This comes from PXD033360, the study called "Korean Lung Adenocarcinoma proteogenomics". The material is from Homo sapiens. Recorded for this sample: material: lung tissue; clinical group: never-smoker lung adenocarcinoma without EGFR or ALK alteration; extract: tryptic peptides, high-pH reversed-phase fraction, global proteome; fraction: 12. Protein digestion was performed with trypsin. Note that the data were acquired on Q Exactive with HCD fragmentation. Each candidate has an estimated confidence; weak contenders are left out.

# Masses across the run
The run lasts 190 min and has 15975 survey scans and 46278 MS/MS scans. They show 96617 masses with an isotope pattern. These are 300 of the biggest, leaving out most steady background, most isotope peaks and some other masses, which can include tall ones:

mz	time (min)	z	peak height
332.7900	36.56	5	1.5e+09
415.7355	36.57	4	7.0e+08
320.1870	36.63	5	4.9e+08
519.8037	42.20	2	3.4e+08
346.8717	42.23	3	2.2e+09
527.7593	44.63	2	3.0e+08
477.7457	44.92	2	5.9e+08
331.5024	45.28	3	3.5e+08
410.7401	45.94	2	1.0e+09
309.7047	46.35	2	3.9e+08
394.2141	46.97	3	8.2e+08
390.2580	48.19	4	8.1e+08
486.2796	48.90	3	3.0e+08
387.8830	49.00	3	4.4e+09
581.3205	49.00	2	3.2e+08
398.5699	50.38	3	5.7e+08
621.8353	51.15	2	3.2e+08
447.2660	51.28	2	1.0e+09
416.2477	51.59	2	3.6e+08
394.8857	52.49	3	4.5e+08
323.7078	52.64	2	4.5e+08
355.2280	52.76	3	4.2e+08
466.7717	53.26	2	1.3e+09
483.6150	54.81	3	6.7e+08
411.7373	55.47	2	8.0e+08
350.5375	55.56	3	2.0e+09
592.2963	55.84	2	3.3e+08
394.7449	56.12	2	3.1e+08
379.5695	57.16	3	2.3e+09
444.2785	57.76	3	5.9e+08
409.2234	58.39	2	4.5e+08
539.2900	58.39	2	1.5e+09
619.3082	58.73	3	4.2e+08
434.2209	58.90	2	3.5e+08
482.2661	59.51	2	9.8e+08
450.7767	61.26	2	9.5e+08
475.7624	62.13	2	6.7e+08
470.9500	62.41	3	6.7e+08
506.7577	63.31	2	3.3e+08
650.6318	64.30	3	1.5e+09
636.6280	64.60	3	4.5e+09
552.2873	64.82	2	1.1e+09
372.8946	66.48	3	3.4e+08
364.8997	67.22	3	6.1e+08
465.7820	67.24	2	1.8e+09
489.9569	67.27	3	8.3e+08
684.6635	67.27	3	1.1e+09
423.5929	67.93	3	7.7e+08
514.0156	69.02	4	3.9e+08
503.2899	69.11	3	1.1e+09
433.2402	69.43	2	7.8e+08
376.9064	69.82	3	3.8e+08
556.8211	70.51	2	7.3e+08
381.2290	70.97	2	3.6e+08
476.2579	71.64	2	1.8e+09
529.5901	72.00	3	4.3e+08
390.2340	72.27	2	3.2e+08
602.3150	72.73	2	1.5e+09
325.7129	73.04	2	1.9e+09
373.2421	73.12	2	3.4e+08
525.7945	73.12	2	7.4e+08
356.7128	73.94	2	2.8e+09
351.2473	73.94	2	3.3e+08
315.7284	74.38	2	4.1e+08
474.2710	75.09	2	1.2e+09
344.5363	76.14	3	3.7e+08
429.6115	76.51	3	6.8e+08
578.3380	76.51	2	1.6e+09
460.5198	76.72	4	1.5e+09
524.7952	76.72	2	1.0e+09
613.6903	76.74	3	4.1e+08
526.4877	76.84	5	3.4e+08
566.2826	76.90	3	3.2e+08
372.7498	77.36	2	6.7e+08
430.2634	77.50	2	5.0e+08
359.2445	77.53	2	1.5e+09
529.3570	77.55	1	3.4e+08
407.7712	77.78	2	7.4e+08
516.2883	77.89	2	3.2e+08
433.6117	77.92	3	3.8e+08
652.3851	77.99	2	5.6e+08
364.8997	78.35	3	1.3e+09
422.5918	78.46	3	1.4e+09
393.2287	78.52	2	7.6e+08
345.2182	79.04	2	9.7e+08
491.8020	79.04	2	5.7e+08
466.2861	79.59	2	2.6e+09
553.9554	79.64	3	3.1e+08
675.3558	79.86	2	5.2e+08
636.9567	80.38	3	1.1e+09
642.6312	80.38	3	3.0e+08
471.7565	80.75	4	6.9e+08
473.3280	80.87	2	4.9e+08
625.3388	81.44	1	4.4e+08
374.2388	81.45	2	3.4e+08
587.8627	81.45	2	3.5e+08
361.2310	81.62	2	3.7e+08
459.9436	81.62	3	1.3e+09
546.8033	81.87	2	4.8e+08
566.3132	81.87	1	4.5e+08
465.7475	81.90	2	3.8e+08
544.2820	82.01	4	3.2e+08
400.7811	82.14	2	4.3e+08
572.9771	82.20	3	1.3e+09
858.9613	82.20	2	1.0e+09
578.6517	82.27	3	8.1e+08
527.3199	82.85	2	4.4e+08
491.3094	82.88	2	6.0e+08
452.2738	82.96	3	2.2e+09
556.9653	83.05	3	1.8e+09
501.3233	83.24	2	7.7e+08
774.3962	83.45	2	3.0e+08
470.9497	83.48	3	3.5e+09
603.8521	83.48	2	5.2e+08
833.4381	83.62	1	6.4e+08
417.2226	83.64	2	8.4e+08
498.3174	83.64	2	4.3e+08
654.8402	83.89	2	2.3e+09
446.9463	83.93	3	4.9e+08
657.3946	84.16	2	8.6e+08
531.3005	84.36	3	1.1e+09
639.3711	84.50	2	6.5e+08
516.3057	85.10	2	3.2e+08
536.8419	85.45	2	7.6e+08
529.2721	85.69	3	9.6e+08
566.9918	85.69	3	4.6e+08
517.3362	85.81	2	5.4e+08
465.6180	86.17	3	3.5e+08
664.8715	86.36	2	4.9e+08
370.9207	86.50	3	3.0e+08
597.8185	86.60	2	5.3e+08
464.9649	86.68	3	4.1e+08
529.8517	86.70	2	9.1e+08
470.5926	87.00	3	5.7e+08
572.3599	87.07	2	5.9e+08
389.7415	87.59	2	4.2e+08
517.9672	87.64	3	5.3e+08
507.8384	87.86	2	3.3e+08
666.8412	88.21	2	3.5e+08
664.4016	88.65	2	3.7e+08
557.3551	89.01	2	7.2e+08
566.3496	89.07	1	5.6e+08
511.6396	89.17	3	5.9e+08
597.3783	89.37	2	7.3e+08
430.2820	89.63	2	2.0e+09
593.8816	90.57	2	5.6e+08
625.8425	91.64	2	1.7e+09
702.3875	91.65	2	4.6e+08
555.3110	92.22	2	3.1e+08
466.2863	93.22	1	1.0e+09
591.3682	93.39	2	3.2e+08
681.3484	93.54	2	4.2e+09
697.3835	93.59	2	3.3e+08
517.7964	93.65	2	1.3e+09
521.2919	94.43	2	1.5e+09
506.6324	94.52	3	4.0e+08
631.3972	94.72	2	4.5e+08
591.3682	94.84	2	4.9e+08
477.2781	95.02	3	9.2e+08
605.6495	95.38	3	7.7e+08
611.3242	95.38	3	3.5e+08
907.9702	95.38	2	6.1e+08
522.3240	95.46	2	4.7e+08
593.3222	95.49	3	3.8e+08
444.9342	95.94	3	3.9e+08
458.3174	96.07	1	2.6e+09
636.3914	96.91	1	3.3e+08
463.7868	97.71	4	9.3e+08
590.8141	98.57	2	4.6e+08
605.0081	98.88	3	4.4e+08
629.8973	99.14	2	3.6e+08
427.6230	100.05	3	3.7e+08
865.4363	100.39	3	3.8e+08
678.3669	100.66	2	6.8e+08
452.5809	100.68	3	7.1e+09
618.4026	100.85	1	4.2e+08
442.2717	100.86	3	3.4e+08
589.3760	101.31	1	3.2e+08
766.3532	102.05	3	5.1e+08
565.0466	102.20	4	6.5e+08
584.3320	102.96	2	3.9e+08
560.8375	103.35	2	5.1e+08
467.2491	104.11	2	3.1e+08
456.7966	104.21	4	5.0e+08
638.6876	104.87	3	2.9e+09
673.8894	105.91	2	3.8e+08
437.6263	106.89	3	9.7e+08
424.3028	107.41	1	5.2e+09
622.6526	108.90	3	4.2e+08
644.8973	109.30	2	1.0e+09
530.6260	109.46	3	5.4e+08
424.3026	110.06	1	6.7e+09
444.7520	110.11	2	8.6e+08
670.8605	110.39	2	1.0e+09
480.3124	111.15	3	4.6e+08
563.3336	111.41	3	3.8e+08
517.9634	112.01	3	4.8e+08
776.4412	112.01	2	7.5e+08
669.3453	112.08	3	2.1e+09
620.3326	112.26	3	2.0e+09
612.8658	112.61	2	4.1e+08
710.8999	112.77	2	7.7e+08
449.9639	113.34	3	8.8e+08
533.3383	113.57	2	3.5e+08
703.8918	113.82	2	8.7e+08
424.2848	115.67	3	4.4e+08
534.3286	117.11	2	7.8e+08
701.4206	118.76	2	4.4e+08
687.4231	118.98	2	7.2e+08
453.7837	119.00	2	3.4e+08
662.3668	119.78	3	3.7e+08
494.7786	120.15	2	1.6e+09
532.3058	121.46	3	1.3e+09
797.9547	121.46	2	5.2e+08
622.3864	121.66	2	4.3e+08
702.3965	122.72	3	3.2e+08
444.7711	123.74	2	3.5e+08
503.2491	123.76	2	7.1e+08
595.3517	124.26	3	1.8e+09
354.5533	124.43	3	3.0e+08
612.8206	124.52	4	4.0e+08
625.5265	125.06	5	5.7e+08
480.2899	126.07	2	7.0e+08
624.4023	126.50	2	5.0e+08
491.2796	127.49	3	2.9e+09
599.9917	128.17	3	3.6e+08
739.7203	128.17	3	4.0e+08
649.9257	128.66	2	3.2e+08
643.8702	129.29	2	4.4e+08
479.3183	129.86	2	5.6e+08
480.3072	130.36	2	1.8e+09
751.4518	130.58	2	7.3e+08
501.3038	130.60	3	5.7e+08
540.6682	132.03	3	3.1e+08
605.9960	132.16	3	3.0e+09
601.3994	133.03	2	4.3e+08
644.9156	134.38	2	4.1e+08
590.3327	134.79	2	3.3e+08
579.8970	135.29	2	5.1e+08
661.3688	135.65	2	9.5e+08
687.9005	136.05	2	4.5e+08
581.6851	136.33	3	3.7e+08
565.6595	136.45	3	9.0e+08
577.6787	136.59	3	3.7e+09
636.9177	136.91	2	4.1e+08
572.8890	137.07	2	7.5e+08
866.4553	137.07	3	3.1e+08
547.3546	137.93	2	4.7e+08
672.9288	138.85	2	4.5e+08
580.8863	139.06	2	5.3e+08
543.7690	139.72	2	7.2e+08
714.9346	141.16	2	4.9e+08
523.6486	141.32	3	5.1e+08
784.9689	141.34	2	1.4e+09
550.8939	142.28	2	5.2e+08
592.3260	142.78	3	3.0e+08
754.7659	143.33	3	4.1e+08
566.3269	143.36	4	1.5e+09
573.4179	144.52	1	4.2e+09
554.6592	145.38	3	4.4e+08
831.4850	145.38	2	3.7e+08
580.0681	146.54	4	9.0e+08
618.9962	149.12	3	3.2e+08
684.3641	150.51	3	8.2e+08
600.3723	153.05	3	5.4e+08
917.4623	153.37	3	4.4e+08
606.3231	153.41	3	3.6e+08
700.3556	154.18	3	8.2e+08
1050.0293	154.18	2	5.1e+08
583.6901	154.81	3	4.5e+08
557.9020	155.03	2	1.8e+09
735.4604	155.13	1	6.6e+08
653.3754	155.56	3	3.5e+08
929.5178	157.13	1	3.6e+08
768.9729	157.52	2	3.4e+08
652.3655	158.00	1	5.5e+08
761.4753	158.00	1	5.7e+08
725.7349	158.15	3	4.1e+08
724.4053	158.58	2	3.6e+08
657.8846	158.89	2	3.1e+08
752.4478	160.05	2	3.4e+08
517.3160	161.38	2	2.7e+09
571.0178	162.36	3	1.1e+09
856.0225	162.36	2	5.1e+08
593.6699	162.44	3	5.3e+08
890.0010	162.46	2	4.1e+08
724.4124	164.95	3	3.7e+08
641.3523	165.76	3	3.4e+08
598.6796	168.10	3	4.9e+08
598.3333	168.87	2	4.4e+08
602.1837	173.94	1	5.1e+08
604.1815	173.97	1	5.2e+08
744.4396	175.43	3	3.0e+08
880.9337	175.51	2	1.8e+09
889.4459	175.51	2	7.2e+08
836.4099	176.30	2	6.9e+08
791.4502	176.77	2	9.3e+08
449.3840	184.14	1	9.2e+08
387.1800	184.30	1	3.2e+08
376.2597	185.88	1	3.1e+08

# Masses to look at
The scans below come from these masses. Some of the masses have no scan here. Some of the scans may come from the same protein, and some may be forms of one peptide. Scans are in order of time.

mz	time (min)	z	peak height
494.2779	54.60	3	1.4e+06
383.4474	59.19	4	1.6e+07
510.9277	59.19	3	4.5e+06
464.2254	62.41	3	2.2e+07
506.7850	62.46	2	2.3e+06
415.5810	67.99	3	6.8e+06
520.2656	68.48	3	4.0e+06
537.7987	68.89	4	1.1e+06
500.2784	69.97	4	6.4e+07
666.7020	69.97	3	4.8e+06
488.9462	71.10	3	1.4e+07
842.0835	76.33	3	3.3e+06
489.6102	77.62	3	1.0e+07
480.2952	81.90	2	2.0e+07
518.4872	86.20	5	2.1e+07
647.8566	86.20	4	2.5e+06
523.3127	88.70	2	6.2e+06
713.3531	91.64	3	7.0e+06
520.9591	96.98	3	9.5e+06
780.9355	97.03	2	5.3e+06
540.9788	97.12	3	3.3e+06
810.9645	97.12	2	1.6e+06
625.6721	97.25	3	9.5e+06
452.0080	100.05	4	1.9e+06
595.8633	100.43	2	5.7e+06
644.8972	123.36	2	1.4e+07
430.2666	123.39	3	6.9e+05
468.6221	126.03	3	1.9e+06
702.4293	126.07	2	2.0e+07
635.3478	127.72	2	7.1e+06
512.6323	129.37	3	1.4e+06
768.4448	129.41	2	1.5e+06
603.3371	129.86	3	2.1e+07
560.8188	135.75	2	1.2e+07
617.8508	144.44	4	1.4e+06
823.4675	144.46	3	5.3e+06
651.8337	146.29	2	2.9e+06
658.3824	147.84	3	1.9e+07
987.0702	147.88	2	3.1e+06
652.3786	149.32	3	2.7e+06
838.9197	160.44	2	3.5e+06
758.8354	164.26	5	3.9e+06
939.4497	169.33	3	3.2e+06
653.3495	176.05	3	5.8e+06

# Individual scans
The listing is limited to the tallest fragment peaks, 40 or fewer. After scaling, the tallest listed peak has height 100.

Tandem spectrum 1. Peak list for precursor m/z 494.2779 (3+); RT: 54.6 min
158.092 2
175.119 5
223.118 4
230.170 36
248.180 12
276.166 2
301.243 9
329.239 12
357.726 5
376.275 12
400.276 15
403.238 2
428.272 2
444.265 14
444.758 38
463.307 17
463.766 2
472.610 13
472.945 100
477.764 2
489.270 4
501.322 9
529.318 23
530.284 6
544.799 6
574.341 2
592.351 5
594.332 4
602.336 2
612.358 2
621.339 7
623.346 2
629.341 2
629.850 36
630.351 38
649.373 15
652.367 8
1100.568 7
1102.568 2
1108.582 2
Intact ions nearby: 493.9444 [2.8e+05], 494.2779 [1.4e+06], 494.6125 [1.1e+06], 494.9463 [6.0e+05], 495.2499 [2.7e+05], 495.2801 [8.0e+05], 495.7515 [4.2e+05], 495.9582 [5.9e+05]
Annotation: 376.275: y_1, 463.307: y_2, 592.351: y_3, 649.373: y_4, 403.238: y_5(2+), 329.239: b_1, 400.276: b_2, 529.318: b_3, 574.341: y_3-18, 612.358: b_4-64, 301.243: a_1, 501.322: a_3, 472.945: precursor-64(3+), 230.170: intact tag
Plausible peptides: {"(tmt)-VAEM(ox)RGESK(tmt)": "very high"}

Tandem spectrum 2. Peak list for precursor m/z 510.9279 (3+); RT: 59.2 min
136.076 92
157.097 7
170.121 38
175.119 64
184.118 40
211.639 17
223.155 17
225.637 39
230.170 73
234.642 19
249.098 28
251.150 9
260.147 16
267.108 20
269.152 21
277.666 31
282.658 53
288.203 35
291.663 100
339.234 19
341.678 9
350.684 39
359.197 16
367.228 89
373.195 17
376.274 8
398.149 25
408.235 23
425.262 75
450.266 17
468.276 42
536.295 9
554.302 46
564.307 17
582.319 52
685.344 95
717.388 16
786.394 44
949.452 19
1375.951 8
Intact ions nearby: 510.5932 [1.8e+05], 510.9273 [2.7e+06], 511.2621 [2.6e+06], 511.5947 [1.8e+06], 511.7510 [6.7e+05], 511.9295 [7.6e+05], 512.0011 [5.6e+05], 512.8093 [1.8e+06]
Annotation: 175.119: y_1, 288.203: y_2, 425.262: y_3, 554.302: y_4, 685.344: y_5, 786.394: y_6, 949.452: y_7, 367.228: b_1, 184.118: b_1(2+), 468.276: b_2, 234.642: b_2(2+), 582.319: b_3, 291.663: b_3(2+), 373.195: b_4(2+), 408.235: y_3-17, 536.295: y_4-18, 450.266: b_2-18, 225.637: b_2-18(2+), 564.307: b_3-18, 282.658: b_3-18(2+), 339.234: a_1, 223.155: internal HI-28, 249.098: internal EH-18, 251.150: internal HI, 267.108: internal EH, 398.149: internal MEH, 136.076: immonium Y, 230.170: intact tag
Plausible peptides: {"(tmt)-HTNYTMEHIR": "very high"}

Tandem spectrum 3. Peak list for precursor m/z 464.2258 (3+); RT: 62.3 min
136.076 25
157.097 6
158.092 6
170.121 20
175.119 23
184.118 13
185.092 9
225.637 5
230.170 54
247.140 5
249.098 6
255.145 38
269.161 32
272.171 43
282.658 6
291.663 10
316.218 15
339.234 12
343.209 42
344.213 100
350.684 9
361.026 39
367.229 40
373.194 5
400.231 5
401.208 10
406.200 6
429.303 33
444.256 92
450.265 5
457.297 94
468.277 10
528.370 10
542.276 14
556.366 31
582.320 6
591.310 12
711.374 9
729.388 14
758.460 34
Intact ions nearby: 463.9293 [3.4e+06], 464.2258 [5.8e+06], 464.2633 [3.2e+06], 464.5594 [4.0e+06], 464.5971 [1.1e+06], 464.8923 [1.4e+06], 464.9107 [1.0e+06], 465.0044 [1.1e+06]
Compared with scan 2, this peptide measures about 140.11 Da lighter. The peaks in common include that scan's b_1, b_1(2+), b_2, b_3, b_3(2+) and b_4(2+).
Annotation: 269.161: y_2, 367.229: b_1, 184.118: b_1(2+), 468.277: b_2, 582.320: b_3, 291.663: b_3(2+), 373.194: b_4(2+), 450.265: b_2-18, 225.637: b_2-18(2+), 282.658: b_3-18(2+), 339.234: a_1, 136.076: immonium Y, 230.170: intact tag
Plausible peptides: {"(tmt)-HTNYTM(ox)EHI": "very high"}

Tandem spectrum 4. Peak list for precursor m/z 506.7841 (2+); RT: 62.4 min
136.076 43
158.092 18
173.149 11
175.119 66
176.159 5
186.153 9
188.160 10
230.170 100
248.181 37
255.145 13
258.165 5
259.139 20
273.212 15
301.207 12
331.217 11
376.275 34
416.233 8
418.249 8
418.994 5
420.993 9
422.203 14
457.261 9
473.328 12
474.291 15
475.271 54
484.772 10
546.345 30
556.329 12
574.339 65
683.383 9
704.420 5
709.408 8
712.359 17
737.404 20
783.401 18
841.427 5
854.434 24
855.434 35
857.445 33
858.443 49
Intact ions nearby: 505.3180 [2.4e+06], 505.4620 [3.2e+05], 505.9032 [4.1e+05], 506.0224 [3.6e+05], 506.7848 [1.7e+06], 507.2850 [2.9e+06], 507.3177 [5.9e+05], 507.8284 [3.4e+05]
Annotation: 175.119: y_1, 712.359: y_6, 301.207: b_1, 475.271: b_3, 574.339: b_4, 737.404: b_5, 158.092: y_1-17, 259.139: y_2-17, 422.203: y_3-17, 457.261: b_3-18, 556.329: b_4-18, 273.212: a_1, 546.345: a_4, 709.408: a_5, 136.076: immonium Y, 230.170: intact tag
Plausible peptides: {"(tmt)-ASSVYTR": "very high"}

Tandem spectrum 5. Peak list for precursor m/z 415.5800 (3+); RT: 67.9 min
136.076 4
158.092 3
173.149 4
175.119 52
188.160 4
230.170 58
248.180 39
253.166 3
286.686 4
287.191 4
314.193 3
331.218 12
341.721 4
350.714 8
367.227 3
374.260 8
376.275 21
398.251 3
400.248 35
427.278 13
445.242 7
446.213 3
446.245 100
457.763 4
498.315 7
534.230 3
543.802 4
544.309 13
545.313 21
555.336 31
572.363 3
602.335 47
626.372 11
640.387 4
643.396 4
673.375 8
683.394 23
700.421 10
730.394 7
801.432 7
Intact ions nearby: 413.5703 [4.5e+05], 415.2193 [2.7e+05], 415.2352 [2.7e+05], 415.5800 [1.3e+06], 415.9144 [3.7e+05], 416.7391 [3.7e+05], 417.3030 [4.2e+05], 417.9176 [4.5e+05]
Annotation: 175.119: y_1, 572.363: y_5, 286.686: y_5(2+), 643.396: y_6, 700.421: y_7, 350.714: y_7(2+), 400.248: y_8(2+), 457.763: y_9(2+), 331.218: b_1, 446.245: b_2, 545.313: b_3, 602.335: b_4, 673.375: b_5, 730.394: b_6, 801.432: b_7, 158.092: y_1-17, 314.193: y_2-17, 427.278: y_3-17, 498.315: y_4-17, 555.336: y_5-17, 626.372: y_6-17, 683.394: y_7-17, 398.251: internal GALR, 230.170: intact tag
Plausible peptides: {"(tmt)-TDVGAGALRR": "very high"}

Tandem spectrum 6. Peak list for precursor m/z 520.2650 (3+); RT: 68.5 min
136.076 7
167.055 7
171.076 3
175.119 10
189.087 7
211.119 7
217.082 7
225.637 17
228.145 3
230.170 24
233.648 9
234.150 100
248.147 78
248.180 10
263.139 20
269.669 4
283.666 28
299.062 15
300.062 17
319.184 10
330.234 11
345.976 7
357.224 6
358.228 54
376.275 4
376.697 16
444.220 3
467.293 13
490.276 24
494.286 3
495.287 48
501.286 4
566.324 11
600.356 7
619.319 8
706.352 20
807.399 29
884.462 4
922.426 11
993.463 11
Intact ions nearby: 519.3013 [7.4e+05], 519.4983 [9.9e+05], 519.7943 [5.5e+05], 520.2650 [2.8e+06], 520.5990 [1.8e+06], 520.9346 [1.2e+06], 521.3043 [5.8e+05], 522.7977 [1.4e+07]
Annotation: 263.139: y_2, 490.276: y_4, 619.319: y_5, 706.352: y_6, 807.399: y_7, 922.426: y_8, 993.463: y_9, 358.228: b_1, 495.287: b_2, 248.147: b_2(2+), 566.324: b_3, 283.666: b_3(2+), 319.184: b_4(2+), 376.697: b_5(2+), 330.234: a_1, 467.293: a_2, 171.076: internal TS-18, 189.087: internal TS, 217.082: internal DT, 228.145: internal AR, 444.220: internal SEAR, 230.170: intact tag
Plausible peptides: {"(tmt)-QHAADTSEARPF": "very high"}

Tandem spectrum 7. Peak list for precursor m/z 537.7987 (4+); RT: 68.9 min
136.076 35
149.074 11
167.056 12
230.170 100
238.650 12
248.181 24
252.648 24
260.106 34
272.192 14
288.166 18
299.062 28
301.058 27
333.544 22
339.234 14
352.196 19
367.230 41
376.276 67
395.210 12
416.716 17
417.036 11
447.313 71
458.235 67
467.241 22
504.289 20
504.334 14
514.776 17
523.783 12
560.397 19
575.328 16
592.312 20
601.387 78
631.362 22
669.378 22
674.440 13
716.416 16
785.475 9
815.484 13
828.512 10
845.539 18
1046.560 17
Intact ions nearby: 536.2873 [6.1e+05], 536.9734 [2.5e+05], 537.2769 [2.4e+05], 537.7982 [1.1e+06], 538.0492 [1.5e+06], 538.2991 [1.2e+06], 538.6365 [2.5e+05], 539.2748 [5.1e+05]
Annotation: 376.276: y_1, 447.313: y_2, 560.397: y_3, 674.440: y_4, 367.230: b_1, 504.289: b_2, 252.648: b_2(2+), 575.328: b_3, 288.166: b_3(2+), 352.196: b_4(2+), 416.716: b_5(2+), 467.241: b_6(2+), 1046.560: b_7, 523.783: b_7(2+), 592.312: b_8(2+), 395.210: b_8(3+), 272.192: y_3-17(2+), 785.475: y_5-17, 458.235: b_6-18(2+), 514.776: b_7-18(2+), 339.234: a_1, 136.076: immonium Y, 230.170: intact tag
Plausible peptides: {"(tmt)-HHAQETLHYQNLAK(tmt)": "very high"}

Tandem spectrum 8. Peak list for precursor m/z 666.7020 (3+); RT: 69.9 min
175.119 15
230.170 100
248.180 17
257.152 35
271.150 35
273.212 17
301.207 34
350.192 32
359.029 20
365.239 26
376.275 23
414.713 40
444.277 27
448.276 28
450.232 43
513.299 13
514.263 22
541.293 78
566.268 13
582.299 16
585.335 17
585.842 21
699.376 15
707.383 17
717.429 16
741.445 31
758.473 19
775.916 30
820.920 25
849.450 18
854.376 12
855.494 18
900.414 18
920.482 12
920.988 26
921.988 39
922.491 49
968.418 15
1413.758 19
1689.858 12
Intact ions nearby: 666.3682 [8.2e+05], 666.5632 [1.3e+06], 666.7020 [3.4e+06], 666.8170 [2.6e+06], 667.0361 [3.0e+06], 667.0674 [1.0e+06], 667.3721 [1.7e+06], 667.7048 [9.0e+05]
Annotation: 376.275: y_1, 758.473: y_4, 585.842: y_8(2+), 1413.758: y_10, 707.383: y_10(2+), 775.916: y_11(2+), 849.450: y_12(2+), 301.207: b_1, 448.276: b_2, 585.335: b_3, 699.376: b_4, 350.192: b_4(2+), 414.713: b_5(2+), 450.232: b_6(2+), 514.263: b_7(2+), 741.445: y_4-17, 855.494: y_5-17, 273.212: a_1, 230.170: intact tag
Plausible peptides: {"(tmt)-AFHNEAQVNPERK(tmt)": "very high"}

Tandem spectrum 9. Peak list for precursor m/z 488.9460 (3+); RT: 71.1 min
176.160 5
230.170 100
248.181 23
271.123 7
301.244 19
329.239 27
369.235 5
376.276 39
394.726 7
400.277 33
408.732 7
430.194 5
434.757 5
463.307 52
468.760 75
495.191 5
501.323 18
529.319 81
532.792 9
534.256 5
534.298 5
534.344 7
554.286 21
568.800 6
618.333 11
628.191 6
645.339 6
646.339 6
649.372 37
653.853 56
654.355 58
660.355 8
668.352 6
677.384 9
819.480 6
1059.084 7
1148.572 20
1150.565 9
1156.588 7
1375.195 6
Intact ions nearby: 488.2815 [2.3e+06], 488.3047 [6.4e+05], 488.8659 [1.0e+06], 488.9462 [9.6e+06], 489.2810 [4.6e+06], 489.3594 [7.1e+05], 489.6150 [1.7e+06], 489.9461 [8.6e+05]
Relative to scan 1, this peptide measures about 16.00 Da lighter. Shared peaks include that scan's b_1, b_2, b_3, y_1, y_2 and y_4.
Annotation: 376.276: y_1, 463.307: y_2, 649.372: y_4, 468.760: y_6(2+), 568.800: y_8(2+), 329.239: b_1, 400.277: b_2, 529.319: b_3, 660.355: b_4, 408.732: b_5(2+), 394.726: y_5-17(2+), 301.244: a_1, 501.323: a_3, 230.170: intact tag
Plausible peptides: {"(tmt)-VAEMRGESK(tmt)": "very high"}

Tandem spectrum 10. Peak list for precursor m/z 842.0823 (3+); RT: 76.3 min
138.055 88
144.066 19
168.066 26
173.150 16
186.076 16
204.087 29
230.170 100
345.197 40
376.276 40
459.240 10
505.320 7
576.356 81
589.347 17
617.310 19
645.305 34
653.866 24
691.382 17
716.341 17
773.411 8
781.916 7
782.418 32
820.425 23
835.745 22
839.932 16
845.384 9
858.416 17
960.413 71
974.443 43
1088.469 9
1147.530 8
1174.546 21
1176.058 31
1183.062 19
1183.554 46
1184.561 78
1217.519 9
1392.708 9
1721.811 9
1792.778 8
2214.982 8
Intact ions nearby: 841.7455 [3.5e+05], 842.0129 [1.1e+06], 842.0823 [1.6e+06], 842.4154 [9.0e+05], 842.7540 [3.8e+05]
Annotation: 376.276: y_1, 505.320: y_2, 576.356: y_3, 691.382: y_4, 820.425: y_5, 589.347: y_6(2+), 653.866: y_7(2+), 782.418: y_9(2+), 839.932: y_10(2+), 345.197: b_1, 459.240: b_2, 645.305: b_4, 716.341: b_5, 845.384: b_6, 960.413: b_7, 1088.469: b_8, 1217.519: b_9, 974.443: b_13(2+), 773.411: y_9-18(2+), 617.310: a_4, 835.745: precursor-18(3+), 230.170: intact tag
Plausible peptides: {"(tmt)-DNGEAEDQEEK(tmt)EDAEK(tmt) at M+1": "very high"}

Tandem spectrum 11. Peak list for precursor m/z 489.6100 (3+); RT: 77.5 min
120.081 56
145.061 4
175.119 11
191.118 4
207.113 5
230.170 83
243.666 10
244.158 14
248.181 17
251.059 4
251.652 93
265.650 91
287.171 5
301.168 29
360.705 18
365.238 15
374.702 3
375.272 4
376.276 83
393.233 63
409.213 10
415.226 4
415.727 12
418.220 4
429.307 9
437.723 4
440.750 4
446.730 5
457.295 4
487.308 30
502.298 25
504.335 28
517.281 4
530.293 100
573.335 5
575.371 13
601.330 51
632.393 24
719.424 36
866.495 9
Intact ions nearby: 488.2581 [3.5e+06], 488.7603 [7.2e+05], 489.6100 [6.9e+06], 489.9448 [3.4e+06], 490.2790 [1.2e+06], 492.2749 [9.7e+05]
Annotation: 376.276: y_1, 504.335: y_2, 575.371: y_3, 632.393: y_4, 719.424: y_5, 866.495: y_6, 393.233: b_1, 530.293: b_2, 265.650: b_2(2+), 601.330: b_3, 301.168: b_3(2+), 374.702: b_4(2+), 418.220: b_5(2+), 446.730: b_6(2+), 487.308: y_2-17, 244.158: y_2-17(2+), 409.213: b_5-18(2+), 437.723: b_6-18(2+), 365.238: a_1, 502.298: a_2, 573.335: a_3, 145.061: internal SG, 120.081: immonium F, 230.170: intact tag
Plausible peptides: {"(tmt)-YHAFSGAQK(tmt)": "very high"}

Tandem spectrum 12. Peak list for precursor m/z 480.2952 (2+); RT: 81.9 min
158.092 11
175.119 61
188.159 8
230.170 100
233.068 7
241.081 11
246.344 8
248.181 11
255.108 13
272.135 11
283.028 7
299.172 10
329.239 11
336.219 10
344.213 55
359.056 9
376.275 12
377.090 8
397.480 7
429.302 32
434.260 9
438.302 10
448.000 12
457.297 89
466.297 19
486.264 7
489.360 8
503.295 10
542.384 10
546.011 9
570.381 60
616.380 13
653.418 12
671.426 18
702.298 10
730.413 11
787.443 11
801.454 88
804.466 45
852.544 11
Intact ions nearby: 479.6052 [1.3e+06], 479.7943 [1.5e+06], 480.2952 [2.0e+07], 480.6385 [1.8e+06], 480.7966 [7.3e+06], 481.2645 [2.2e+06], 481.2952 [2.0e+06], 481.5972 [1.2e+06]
Annotation: 175.119: y_1, 503.295: y_5, 616.380: y_6, 344.213: b_1, 457.297: b_2, 570.381: b_3, 671.426: b_4, 158.092: y_1-17, 272.135: y_3-17, 486.264: y_5-17, 653.418: b_4-18, 429.302: a_2, 542.384: a_3, 230.170: intact tag
Plausible peptides: {"(tmt)-NILTGGR": "high"}

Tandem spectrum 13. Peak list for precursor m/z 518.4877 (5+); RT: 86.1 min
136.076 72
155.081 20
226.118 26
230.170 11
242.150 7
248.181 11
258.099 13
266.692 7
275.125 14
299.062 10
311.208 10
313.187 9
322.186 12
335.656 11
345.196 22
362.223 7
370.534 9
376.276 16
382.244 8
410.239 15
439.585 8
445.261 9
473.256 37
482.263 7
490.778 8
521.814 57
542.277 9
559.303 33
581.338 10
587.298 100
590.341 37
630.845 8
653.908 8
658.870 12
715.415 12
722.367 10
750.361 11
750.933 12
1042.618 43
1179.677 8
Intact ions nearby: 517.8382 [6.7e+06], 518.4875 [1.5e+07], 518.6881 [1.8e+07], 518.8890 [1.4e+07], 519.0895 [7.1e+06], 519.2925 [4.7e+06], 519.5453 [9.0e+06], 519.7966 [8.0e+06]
Annotation: 266.692: y_2(2+), 1042.618: y_7, 521.814: y_7(2+), 1179.677: y_8, 590.341: y_8(2+), 658.870: y_9(2+), 439.585: y_9(3+), 715.415: y_10(2+), 750.933: y_11(2+), 581.338: y_14(3+), 345.196: b_1, 473.256: b_2, 587.298: b_3, 750.361: b_4, 445.261: a_2, 559.303: a_3, 722.367: a_4, 155.081: internal PG, 226.118: internal PGA, 242.150: internal GAI, 275.125: internal HH, 313.187: internal GAIA, 322.186: internal AIH, 410.239: internal PGAIA, 136.076: immonium Y, 230.170: intact tag
Plausible peptides: {"(tmt)-DQNYPGAIAIHHPNVAEK(tmt)R": "very high"}

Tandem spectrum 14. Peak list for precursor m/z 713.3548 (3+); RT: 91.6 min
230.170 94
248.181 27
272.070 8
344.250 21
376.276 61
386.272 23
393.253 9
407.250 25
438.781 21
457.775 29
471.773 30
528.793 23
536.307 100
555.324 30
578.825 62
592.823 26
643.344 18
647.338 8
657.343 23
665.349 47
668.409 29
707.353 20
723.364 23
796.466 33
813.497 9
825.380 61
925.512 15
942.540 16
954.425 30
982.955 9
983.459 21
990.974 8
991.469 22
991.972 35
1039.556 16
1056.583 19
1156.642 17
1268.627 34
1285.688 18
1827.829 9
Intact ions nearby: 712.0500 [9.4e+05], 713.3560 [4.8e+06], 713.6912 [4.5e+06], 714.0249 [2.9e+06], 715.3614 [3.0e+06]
Annotation: 376.276: y_1, 536.307: y_2, 665.349: y_3, 825.380: y_4, 954.425: y_5, 386.272: b_1, 813.497: b_4, 407.250: b_4(2+), 942.540: b_5, 471.773: b_5(2+), 1056.583: b_7, 528.793: b_7(2+), 592.823: b_8(2+), 657.343: b_9(2+), 647.338: y_3-18, 555.324: b_2-17, 668.409: b_3-17, 796.466: b_4-17, 925.512: b_5-17, 1039.556: b_7-17, 707.353: precursor-18(3+), 230.170: intact tag
Plausible peptides: {"(tmt)-RWLQEGGQEC(cam)EC(cam)K(tmt)": "very high"}

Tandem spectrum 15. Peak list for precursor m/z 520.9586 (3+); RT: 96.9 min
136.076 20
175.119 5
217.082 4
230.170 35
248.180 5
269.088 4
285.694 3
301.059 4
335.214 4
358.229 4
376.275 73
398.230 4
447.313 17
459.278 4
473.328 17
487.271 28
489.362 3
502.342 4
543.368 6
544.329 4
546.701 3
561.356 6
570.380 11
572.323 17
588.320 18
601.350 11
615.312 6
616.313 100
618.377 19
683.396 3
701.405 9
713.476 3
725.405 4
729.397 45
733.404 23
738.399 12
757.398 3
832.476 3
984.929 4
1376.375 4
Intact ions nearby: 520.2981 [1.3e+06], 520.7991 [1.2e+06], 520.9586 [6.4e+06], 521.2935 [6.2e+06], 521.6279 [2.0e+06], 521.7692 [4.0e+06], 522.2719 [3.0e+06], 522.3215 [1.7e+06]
Annotation: 376.275: y_1, 447.313: y_2, 561.356: y_3, 618.377: y_4, 733.404: y_5, 832.476: y_6, 358.229: b_2, 487.271: b_3, 616.313: b_4, 729.397: b_5, 544.329: y_3-17, 601.350: y_4-17, 459.278: a_3, 588.320: a_4, 701.405: a_5, 230.170: intact tag
Plausible peptides: {"(tmt)-GAEEIVDGNAK(tmt)": "very high"}

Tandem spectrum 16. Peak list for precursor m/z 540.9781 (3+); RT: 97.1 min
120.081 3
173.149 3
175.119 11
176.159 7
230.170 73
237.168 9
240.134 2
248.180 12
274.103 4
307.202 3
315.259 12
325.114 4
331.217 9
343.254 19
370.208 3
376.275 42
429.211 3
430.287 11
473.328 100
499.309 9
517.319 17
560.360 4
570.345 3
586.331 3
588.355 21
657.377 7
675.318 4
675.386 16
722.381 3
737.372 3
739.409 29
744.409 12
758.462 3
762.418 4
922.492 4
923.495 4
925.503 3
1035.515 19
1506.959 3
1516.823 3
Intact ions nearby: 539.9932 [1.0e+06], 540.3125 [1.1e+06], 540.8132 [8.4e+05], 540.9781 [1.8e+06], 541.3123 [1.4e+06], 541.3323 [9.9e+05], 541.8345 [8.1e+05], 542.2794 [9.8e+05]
Annotation: 376.275: y_1, 473.328: y_2, 237.168: y_2(2+), 758.462: y_5, 331.217: b_1, 430.287: b_2, 517.319: b_3, 588.355: b_4, 675.386: b_5, 762.418: b_6, 1035.515: b_9, 499.309: b_3-18, 570.345: b_4-18, 657.377: b_5-18, 744.409: b_6-18, 560.360: a_4, 274.103: internal TGD, 230.170: intact tag
Plausible peptides: {"(tmt)-TVSASSTGDLPK(tmt)": "very high"}

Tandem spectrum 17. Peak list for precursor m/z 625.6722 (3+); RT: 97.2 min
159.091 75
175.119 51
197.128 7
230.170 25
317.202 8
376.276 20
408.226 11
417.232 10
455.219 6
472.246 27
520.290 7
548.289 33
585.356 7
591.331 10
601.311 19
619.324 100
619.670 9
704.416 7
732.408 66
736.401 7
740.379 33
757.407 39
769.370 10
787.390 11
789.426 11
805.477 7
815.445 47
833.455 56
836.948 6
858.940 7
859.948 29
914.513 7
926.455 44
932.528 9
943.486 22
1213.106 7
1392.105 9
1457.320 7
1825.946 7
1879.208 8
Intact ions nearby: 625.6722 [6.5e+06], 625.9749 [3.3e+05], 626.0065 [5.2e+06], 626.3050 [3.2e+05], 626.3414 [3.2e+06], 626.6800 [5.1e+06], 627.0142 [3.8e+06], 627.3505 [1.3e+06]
Annotation: 175.119: y_1, 757.407: y_7, 943.486: y_8, 472.246: y_8(2+), 317.202: b_1, 548.289: b_4, 619.324: b_5, 732.408: b_6, 833.455: b_7, 932.528: b_8, 740.379: y_7-17, 926.455: y_8-17, 601.311: b_5-18, 815.445: b_7-18, 914.513: b_8-18, 520.290: a_4, 591.331: a_5, 704.416: a_6, 619.670: precursor-18(3+), 159.091: immonium W, 230.170: intact tag
Plausible peptides: {"(tmt)-SSGSALTVWGTGNPRR": "very high"}

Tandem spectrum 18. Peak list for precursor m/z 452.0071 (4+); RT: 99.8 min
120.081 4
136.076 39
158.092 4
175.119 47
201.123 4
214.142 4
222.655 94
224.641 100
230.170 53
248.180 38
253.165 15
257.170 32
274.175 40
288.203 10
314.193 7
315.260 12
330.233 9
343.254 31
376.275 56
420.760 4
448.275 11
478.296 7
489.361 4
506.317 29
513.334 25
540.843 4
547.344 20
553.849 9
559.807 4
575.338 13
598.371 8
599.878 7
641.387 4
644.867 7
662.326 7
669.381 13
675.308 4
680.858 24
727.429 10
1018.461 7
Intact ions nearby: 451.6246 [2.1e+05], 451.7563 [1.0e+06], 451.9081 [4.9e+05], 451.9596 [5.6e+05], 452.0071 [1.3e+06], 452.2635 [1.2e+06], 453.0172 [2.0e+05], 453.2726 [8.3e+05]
Annotation: 175.119: y_1, 222.655: y_3(2+), 343.254: b_1, 506.317: b_2, 669.381: b_3, 680.858: b_9(2+), 158.092: y_1-17, 314.193: y_2-17, 214.142: y_3-17(2+), 559.807: y_9-17(2+), 315.260: a_1, 641.387: a_3, 136.076: immonium Y, 230.170: intact tag
Plausible peptides: {"(tmt)-LYYPPRPEDLRR at M+1": "moderate"}

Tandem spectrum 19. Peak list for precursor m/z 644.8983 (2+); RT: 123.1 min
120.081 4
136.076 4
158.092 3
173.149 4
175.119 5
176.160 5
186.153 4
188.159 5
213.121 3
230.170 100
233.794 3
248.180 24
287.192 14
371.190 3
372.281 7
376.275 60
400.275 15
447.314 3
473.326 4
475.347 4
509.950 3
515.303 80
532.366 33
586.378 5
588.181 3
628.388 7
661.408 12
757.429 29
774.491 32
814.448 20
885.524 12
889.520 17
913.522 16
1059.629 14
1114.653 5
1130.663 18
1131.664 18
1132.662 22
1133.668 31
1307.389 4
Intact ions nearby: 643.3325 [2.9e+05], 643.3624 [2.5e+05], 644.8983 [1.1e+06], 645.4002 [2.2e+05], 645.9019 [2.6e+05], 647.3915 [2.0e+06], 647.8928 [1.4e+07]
Annotation: 376.275: y_1, 475.347: y_2, 532.366: y_3, 661.408: y_4, 774.491: y_5, 889.520: y_6, 287.192: b_1, 400.275: b_2, 515.303: b_3, 628.388: b_4, 757.429: b_5, 814.448: b_6, 913.522: b_7, 372.281: a_2, 885.524: a_7, 230.170: intact tag
Plausible peptides: {"(tmt)-GLDIEGVK(tmt)": "very high"}

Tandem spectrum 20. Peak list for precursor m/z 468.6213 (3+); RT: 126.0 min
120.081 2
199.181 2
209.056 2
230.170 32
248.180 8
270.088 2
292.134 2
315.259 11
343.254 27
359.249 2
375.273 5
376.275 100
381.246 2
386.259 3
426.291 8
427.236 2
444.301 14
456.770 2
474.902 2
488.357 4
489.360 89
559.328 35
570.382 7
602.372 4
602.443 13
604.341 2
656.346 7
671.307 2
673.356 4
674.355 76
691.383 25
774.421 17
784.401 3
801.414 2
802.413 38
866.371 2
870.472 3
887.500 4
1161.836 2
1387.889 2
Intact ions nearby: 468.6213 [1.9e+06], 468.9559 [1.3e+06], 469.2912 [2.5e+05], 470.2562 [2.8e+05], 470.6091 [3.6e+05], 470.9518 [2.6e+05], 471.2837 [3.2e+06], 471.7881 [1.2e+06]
Annotation: 376.275: y_1, 489.360: y_2, 602.443: y_3, 343.254: b_1, 444.301: b_2, 559.328: b_3, 674.355: b_4, 802.413: b_5, 359.249: y_1-17, 426.291: b_2-18, 656.346: b_4-18, 784.401: b_5-18, 315.259: a_1, 774.421: a_5, 230.170: intact tag
Plausible peptides: {"(tmt)-LTDDQLIK(tmt)": "very high"}

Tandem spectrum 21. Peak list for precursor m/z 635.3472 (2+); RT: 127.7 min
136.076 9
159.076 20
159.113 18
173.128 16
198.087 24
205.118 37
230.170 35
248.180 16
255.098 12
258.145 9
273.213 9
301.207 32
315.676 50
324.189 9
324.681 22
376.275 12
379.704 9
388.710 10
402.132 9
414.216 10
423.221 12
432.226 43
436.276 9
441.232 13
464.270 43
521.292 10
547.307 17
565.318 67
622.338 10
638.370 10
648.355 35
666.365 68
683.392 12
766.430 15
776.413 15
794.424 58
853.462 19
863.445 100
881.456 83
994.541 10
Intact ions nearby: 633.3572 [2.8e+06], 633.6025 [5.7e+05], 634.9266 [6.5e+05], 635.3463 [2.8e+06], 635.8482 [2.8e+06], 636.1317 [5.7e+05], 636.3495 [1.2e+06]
Annotation: 205.118: y_2, 301.207: b_1, 464.270: b_2, 565.318: b_3, 666.365: b_4, 794.424: b_5, 881.456: b_6, 994.541: b_7, 258.145: y_3-18, 547.307: b_3-18, 648.355: b_4-18, 776.413: b_5-18, 863.445: b_6-18, 273.213: a_1, 436.276: a_2, 638.370: a_4, 766.430: a_5, 853.462: a_6, 159.076: internal AS, 136.076: immonium Y, 230.170: intact tag
Plausible peptides: {"(tmt)-AYTTQSLASV": "very high"}

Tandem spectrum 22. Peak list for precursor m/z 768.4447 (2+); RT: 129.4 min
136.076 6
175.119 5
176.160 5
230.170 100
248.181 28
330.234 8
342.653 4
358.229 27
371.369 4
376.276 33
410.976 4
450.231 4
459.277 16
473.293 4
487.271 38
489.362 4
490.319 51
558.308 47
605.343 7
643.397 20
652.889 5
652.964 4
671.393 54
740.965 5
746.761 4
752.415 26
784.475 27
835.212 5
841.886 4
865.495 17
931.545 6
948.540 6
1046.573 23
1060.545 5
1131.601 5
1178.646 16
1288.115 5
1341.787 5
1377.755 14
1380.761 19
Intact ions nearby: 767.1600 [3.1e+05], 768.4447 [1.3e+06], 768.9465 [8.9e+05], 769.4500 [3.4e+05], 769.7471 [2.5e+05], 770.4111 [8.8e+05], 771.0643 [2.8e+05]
Annotation: 376.276: y_1, 490.319: y_2, 605.343: y_3, 752.415: y_4, 865.495: y_5, 358.229: b_1, 487.271: b_2, 558.308: b_3, 671.393: b_4, 784.475: b_5, 931.545: b_6, 1046.573: b_7, 473.293: y_2-17, 330.234: a_1, 459.277: a_2, 643.397: a_4, 230.170: intact tag
Plausible peptides: {"(tmt)-QEALIFDNK(tmt)": "very high"}

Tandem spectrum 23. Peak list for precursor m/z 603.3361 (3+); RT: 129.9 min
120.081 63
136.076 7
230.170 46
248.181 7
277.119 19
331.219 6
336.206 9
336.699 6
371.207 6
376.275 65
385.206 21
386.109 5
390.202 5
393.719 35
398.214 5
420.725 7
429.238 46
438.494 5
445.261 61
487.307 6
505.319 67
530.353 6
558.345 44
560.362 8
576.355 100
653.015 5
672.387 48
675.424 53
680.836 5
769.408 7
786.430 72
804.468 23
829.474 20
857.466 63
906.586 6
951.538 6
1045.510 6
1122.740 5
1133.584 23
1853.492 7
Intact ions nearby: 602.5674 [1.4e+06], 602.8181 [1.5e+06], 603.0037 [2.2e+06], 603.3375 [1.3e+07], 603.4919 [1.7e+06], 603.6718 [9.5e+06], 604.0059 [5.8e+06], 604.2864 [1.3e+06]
Annotation: 376.275: y_1, 505.319: y_2, 576.355: y_3, 675.424: y_4, 804.468: y_5, 951.538: y_6, 331.219: b_1, 445.261: b_2, 558.345: b_3, 672.387: b_4, 786.430: b_5, 857.466: b_6, 1133.584: b_8, 487.307: y_2-18, 769.408: b_5-17, 530.353: a_3, 829.474: a_6, 277.119: internal FE, 120.081: immonium F, 230.170: intact tag
Plausible peptides: {"(tmt)-TNLNNAFEVAEK(tmt)": "very high"}

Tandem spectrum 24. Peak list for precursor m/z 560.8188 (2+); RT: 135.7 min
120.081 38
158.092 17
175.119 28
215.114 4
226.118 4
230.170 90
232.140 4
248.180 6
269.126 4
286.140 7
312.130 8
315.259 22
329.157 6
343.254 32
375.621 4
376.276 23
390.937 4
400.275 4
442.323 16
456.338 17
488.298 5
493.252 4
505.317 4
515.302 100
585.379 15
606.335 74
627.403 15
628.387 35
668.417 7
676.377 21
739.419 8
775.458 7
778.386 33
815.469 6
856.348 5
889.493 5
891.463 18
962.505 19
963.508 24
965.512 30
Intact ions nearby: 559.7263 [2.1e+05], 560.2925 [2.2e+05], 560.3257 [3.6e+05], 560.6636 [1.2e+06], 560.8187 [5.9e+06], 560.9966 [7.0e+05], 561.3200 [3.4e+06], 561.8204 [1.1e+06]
Annotation: 175.119: y_1, 232.140: y_2, 493.252: y_4, 606.335: y_5, 778.386: y_7, 343.254: b_1, 400.275: b_2, 515.302: b_3, 628.387: b_4, 775.458: b_5, 889.493: b_6, 158.092: y_1-17, 215.114: y_2-17, 329.157: y_3-17, 315.259: a_1, 286.140: internal GDL, 120.081: immonium F, 230.170: intact tag
Plausible peptides: {"(tmt)-IGDLFNGR": "very high"}

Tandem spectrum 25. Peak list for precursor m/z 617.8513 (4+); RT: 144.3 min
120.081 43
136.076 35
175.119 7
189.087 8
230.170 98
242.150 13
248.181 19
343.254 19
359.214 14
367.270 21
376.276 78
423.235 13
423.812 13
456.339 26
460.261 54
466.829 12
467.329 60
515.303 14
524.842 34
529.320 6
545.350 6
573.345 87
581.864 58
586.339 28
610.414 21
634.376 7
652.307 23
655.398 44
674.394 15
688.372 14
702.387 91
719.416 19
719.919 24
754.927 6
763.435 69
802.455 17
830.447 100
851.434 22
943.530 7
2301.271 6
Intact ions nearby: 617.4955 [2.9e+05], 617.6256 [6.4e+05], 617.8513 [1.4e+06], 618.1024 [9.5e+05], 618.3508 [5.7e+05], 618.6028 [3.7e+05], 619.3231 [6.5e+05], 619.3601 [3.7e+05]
Annotation: 376.276: y_1, 367.270: y_2(2+), 423.812: y_3(2+), 467.329: y_4(2+), 524.842: y_5(2+), 581.864: y_6(2+), 655.398: y_7(2+), 719.919: y_8(2+), 763.435: y_9(2+), 359.214: b_1, 460.261: b_2, 573.345: b_3, 702.387: b_4, 830.447: b_5, 943.530: b_6, 754.927: y_9-17(2+), 545.350: a_3, 674.394: a_4, 802.455: a_5, 242.150: internal QL, 120.081: immonium F, 230.170: intact tag
Plausible peptides: {"(tmt)-ETLEQLSEFNDSLK(tmt)K(tmt)": "very high"}

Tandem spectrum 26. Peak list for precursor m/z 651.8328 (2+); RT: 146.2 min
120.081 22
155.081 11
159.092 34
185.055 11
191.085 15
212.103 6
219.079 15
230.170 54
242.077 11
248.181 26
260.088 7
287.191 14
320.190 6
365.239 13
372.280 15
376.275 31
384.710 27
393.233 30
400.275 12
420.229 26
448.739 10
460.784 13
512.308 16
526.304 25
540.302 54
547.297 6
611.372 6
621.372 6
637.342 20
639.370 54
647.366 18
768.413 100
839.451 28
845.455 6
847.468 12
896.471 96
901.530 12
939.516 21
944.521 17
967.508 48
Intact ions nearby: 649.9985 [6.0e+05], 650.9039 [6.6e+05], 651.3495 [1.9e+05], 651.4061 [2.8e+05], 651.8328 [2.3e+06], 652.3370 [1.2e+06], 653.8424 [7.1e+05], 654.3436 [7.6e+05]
Annotation: 393.233: b_1, 540.302: b_2, 639.370: b_3, 768.413: b_4, 839.451: b_5, 896.471: b_6, 967.508: b_7, 365.239: a_1, 512.308: a_2, 611.372: a_3, 939.516: a_7, 191.085: internal AM(ox)-28, 219.079: internal AM(ox), 120.081: immonium F, 230.170: intact tag
Plausible peptides: {"(tmt)-YFVEAGAM(ox)AV": "very high"}

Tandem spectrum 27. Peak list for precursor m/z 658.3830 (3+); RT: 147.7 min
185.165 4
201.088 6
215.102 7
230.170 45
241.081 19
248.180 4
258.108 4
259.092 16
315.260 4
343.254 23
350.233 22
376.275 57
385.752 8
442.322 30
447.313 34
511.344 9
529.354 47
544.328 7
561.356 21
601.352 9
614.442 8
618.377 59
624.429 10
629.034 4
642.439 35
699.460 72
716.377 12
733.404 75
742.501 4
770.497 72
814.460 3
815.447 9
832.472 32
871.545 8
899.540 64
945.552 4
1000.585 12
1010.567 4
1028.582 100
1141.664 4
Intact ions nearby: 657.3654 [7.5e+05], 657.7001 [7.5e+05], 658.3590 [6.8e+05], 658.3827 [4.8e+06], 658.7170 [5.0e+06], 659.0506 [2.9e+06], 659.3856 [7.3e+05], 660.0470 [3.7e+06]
Compared with scan 15, this peptide measures about 412.27 Da heavier. Recurring here: that scan's y_1, y_2, y_3, y_4, y_5 and y_6. Moved by the same mass: that scan's b_2 to 770.497 (b_6 here), b_3 to 899.540 (b_7 here), b_4 to 1028.582 (b_8 here), b_5 to 1141.664 (b_9 here).
Annotation: 376.275: y_1, 447.313: y_2, 561.356: y_3, 618.377: y_4, 733.404: y_5, 832.472: y_6, 945.552: y_7, 343.254: b_1, 442.322: b_2, 529.354: b_3, 642.439: b_4, 699.460: b_5, 770.497: b_6, 899.540: b_7, 1028.582: b_8, 1141.664: b_9, 544.328: y_3-17, 601.352: y_4-17, 716.377: y_5-17, 814.460: y_6-18, 815.447: y_6-17, 511.344: b_3-18, 624.429: b_4-18, 1010.567: b_8-18, 315.260: a_1, 614.442: a_4, 742.501: a_6, 871.545: a_7, 1000.585: a_8, 201.088: internal AE, 215.102: internal VD, 241.081: internal EE-18, 258.108: internal GAE, 259.092: internal EE, 230.170: intact tag
Plausible peptides: {"(tmt)-LVSIGAEEIVDGNAK(tmt)": "very high"}

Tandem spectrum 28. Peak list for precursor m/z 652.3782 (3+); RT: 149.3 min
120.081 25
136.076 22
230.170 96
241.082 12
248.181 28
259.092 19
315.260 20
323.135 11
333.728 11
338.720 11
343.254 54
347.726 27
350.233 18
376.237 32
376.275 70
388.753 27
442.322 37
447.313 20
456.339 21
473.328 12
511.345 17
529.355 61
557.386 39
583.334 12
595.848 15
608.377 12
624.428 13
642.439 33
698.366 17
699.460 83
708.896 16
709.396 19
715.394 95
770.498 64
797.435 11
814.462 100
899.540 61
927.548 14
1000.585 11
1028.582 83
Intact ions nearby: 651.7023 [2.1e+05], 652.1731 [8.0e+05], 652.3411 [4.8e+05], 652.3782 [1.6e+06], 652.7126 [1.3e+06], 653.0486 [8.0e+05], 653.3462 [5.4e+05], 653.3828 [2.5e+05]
Compared with scan 27, the neutral mass is about 18.01 Da lighter. Recurring here: scan 27's b_3, b_4, b_5, b_6, b_7, b_8, y_1 and y_2. Shifted by that mass: scan 27's y_5 to 715.394, y_6 to 814.462, y_7 to 927.548.
Annotation: 376.275: y_1, 447.313: y_2, 715.394: y_5, 814.462: y_6, 927.548: y_7, 343.254: b_1, 442.322: b_2, 529.355: b_3, 642.439: b_4, 699.460: b_5, 770.498: b_6, 899.540: b_7, 1028.582: b_8, 698.366: y_5-17, 797.435: y_6-17, 511.345: b_3-18, 624.428: b_4-18, 315.260: a_1, 1000.585: a_8, 241.082: internal EE-18, 259.092: internal EE, 230.170: intact tag
Plausible peptides: {"(tmt)-LVSIGAEEIVD(-h2o)GNAK(tmt)": "moderate"}

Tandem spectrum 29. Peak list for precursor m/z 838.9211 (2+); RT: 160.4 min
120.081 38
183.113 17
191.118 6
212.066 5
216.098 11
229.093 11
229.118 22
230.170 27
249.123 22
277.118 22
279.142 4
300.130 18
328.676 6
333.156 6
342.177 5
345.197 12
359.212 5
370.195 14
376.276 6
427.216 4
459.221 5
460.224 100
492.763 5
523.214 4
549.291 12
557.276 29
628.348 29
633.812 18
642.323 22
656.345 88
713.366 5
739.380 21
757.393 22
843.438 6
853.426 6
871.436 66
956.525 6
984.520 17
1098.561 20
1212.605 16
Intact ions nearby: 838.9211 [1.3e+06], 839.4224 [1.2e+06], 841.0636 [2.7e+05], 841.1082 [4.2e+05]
Annotation: 345.197: b_1, 460.224: b_2, 557.276: b_3, 656.345: b_4, 757.393: b_5, 871.436: b_6, 984.520: b_7, 1098.561: b_8, 1212.605: b_9, 229.118: y_2-18, 739.380: b_5-18, 853.426: b_6-18, 628.348: a_4, 843.438: a_6, 956.525: a_7, 216.098: internal TN, 229.093: internal NN, 249.123: internal FE-28, 277.118: internal FE, 300.130: internal NNA, 333.156: internal NAF, 342.177: internal NLN, 120.081: immonium F, 230.170: intact tag
Plausible peptides: {"(tmt)-DDPVTNLNNAFEV": "very high"}

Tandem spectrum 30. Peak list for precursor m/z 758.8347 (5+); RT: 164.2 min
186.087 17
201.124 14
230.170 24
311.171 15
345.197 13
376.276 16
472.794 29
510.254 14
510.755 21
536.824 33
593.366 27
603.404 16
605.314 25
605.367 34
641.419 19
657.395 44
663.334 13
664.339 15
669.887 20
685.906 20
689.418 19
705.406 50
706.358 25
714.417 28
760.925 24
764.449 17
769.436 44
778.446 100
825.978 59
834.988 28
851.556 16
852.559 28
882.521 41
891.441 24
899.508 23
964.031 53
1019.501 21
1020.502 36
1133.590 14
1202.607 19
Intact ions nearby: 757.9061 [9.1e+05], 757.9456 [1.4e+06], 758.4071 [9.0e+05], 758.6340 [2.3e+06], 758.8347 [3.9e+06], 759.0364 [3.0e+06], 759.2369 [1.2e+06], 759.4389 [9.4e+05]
Annotation: 376.276: y_1, 605.367: y_8(2+), 669.887: y_9(2+), 705.406: y_10(2+), 769.436: y_11(2+), 825.978: y_12(2+), 882.521: y_13(2+), 472.794: b_4(2+), 536.824: b_5(2+), 593.366: b_6(2+), 657.395: b_7(2+), 685.906: b_8(2+), 714.417: b_9(2+), 778.446: b_10(2+), 834.988: b_11(2+), 899.508: b_12(2+), 964.031: b_13(2+), 760.925: y_11-17(2+), 186.087: internal QG, 230.170: intact tag
Plausible peptides: {"(tmt)-K(tmt)LEDQLQGGQLEEVILQAEHELNLARK(tmt) at M+1": "very high"}

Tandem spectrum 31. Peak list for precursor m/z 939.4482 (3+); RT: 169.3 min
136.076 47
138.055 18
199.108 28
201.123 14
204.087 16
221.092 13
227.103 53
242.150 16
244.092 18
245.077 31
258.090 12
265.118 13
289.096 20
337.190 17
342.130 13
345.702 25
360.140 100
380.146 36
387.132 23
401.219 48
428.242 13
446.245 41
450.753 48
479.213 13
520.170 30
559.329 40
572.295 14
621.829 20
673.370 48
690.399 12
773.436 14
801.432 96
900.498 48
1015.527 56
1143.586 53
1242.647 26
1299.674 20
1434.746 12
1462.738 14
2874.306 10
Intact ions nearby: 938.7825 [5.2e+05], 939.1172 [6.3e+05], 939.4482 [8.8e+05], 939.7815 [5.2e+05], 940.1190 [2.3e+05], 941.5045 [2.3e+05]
Annotation: 360.140: y_3, 520.170: y_4, 446.245: b_2, 559.329: b_3, 673.370: b_4, 801.432: b_5, 900.498: b_6, 1015.527: b_7, 1143.586: b_8, 1242.647: b_9, 1299.674: b_10, 1462.738: b_11, 245.077: y_2-18, 342.130: y_3-18, 773.436: a_5, 1434.746: a_11, 199.108: internal PE-28, 201.123: internal VT, 221.092: internal GY, 227.103: internal PE, 242.150: internal LQ, 244.092: internal DQ, 258.090: internal C(cam)P, 265.118: internal TY, 289.096: internal QC(cam), 380.146: internal TYD, 387.132: internal C(cam)PE, 479.213: internal VTYD, 136.076: immonium Y
Plausible peptides: {"(tmt)-SELNQVDQVGYVTYDILQC(cam)PED at M+2": "moderate", "(tmt)-SELNQVDQVGYVTYDILQ(deam)C(cam)PED at M+1": "very low"}
Either deamidation, or the instrument picked a heavier isotope.

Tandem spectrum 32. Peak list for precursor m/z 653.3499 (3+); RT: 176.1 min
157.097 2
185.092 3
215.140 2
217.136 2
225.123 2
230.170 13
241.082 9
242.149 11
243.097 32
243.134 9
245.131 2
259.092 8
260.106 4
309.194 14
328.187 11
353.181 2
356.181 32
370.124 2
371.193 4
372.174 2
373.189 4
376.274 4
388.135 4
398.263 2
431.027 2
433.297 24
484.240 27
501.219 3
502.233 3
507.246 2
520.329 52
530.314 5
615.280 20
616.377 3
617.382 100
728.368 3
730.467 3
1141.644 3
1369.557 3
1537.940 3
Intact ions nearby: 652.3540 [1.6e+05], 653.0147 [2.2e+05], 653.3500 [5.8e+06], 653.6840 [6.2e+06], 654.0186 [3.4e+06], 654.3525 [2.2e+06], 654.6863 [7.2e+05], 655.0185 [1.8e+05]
Annotation: 376.274: y_1, 433.297: y_2, 520.329: y_3, 617.382: y_4, 309.194: y_4(2+), 730.467: y_5, 243.097: b_2, 356.181: b_3, 484.240: b_4, 615.280: b_5, 728.368: b_6, 328.187: a_3, 157.097: internal PS-28, 185.092: internal PS, 215.140: internal EL-28, 217.136: internal ML-28, 225.123: internal EL-18, 241.082: internal EE-18, 242.149: internal LQ, 243.134: internal EL, 245.131: internal ML, 259.092: internal EE, 260.106: internal QM, 353.181: internal ELQ-18, 370.124: internal EEE-18, 371.193: internal ELQ, 372.174: internal LEE, 373.189: internal LQM, 388.135: internal EEE, 501.219: internal LEEE, 502.233: internal ELQM, 230.170: intact tag
Plausible peptides: {"(ac)-AELQMLLEEEIPSGK(tmt)": "very high"}

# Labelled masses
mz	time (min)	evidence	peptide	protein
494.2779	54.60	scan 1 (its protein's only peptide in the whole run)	(tmt)-VAEM(ox)RGESK(tmt)	MMP9 (rests on one peptide)
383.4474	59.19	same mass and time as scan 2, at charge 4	(tmt)-HTNYTMEHIR	ACTN4 (or a close relative)
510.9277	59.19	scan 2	(tmt)-HTNYTMEHIR	ACTN4 (or a close relative)
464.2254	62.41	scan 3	(tmt)-HTNYTM(ox)EHI	ACTN4 (or a close relative)
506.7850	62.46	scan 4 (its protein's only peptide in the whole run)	(tmt)-ASSVYTR	CCR5 (rests on one peptide)
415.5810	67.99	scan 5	(tmt)-TDVGAGALRR	TP53BP1
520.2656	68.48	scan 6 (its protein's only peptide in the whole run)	(tmt)-QHAADTSEARPF	SPATS2L (rests on one peptide)
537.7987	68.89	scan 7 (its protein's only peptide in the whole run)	(tmt)-HHAQETLHYQNLAK(tmt)	RAI1 (rests on one peptide)
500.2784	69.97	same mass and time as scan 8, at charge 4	(tmt)-AFHNEAQVNPERK(tmt)	TCP1
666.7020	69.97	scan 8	(tmt)-AFHNEAQVNPERK(tmt)	TCP1
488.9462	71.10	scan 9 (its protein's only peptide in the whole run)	(tmt)-VAEMRGESK(tmt)	MMP9 (rests on one peptide)
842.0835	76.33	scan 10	(tmt)-DNGEAEDQEEK(tmt)EDAEK(tmt) at M+1	SRPK2
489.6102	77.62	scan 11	(tmt)-YHAFSGAQK(tmt)	ACTN4 (or a close relative)
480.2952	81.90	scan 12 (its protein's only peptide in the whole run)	(tmt)-NILTGGR	RAB11B (rests on one peptide)
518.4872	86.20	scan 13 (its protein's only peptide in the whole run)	(tmt)-DQNYPGAIAIHHPNVAEK(tmt)R	Protease 1 (P15636) of Achromobacter lyticus, a contaminant (rests on one peptide)
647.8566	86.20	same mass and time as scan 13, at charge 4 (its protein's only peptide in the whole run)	(tmt)-DQNYPGAIAIHHPNVAEK(tmt)R	Protease 1 (P15636) of Achromobacter lyticus, a contaminant (rests on one peptide)
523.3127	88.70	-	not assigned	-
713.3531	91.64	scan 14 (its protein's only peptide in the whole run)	(tmt)-RWLQEGGQEC(cam)EC(cam)K(tmt)	CXCL17 (rests on one peptide)
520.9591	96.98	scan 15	(tmt)-GAEEIVDGNAK(tmt)	ACTN4
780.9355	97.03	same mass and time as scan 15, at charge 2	(tmt)-GAEEIVDGNAK(tmt)	ACTN4
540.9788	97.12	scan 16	(tmt)-TVSASSTGDLPK(tmt)	SRPK2
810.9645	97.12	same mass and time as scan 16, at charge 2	(tmt)-TVSASSTGDLPK(tmt)	SRPK2
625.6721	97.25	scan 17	(tmt)-SSGSALTVWGTGNPRR	GFUS
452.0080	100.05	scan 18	(tmt)-LYYPPRPEDLRR at M+1 (uncertain)	ASMTL, if the peptide is right
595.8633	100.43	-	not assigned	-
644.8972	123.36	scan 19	(tmt)-GLDIEGVK(tmt)	DDX27
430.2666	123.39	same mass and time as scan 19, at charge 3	(tmt)-GLDIEGVK(tmt)	DDX27
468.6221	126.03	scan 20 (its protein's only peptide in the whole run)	(tmt)-LTDDQLIK(tmt)	ERLEC1 (rests on one peptide)
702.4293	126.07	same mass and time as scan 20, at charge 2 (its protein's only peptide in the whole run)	(tmt)-LTDDQLIK(tmt)	ERLEC1 (rests on one peptide)
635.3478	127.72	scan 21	(tmt)-AYTTQSLASV	ABI1 (or a close relative)
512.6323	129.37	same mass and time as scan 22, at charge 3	(tmt)-QEALIFDNK(tmt)	ACTN4 (or a close relative)
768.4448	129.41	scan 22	(tmt)-QEALIFDNK(tmt)	ACTN4 (or a close relative)
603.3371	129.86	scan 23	(tmt)-TNLNNAFEVAEK(tmt)	ACTN4
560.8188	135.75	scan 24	(tmt)-IGDLFNGR	SRPK2 (or a close relative)
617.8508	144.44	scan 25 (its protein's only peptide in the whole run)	(tmt)-ETLEQLSEFNDSLK(tmt)K(tmt)	LZIC (rests on one peptide)
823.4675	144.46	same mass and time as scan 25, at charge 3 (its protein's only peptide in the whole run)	(tmt)-ETLEQLSEFNDSLK(tmt)K(tmt)	LZIC (rests on one peptide)
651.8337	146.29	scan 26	(tmt)-YFVEAGAM(ox)AV	TCP1
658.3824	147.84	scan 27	(tmt)-LVSIGAEEIVDGNAK(tmt)	ACTN4
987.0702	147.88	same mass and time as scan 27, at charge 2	(tmt)-LVSIGAEEIVDGNAK(tmt)	ACTN4
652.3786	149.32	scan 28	(tmt)-LVSIGAEEIVD(-h2o)GNAK(tmt) (uncertain)	ACTN4, if the peptide is right
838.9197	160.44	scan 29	(tmt)-DDPVTNLNNAFEV	ACTN4
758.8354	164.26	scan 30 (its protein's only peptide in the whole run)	(tmt)-K(tmt)LEDQLQGGQLEEVILQAEHELNLARK(tmt) at M+1	NDUFA5 (rests on one peptide)
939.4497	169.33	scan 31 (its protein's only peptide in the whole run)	(tmt)-SELNQVDQVGYVTYDILQC(cam)PED at M+2 (uncertain)	MMP9 (rests on one peptide)
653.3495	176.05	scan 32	(ac)-AELQMLLEEEIPSGK(tmt)	ABI1

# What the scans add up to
- Scans 1, 9 and 31: 2 peptides of Matrix metalloproteinase-9 (MMP9, P14780). These scans cover residues 57-65 and 686-707 of its 707 residues.
- Scans 2, 3, 11, 15, 22, 23, 27 and 29: 8 peptides of Alpha-actinin-4 (ACTN4, O43707). These scans cover residues 126-140, 218-233, 265-273 and 715-733 of its 911 residues. 4 of the peptides could also come from a close relative. Scan 28 may belong here too.
- Scans 8 and 26: 2 peptides of T-complex protein 1 subunit alpha (TCP1, P17987). These scans cover residues 299-308 and 469-481 of its 556 residues.
- Scans 10, 16 and 24: 3 peptides of SRSF protein kinase 2 (SRPK2, P78362). These scans cover residues 73-80, 341-356 and 492-503 of its 688 residues. 1 of the peptides could also come from a close relative.
- Scans 21 and 32: 2 peptides of Abl interactor 1 (ABI1, Q8IZP0). These scans cover residues 2-16 and 52-61 of its 508 residues. 1 of the peptides could also come from a close relative.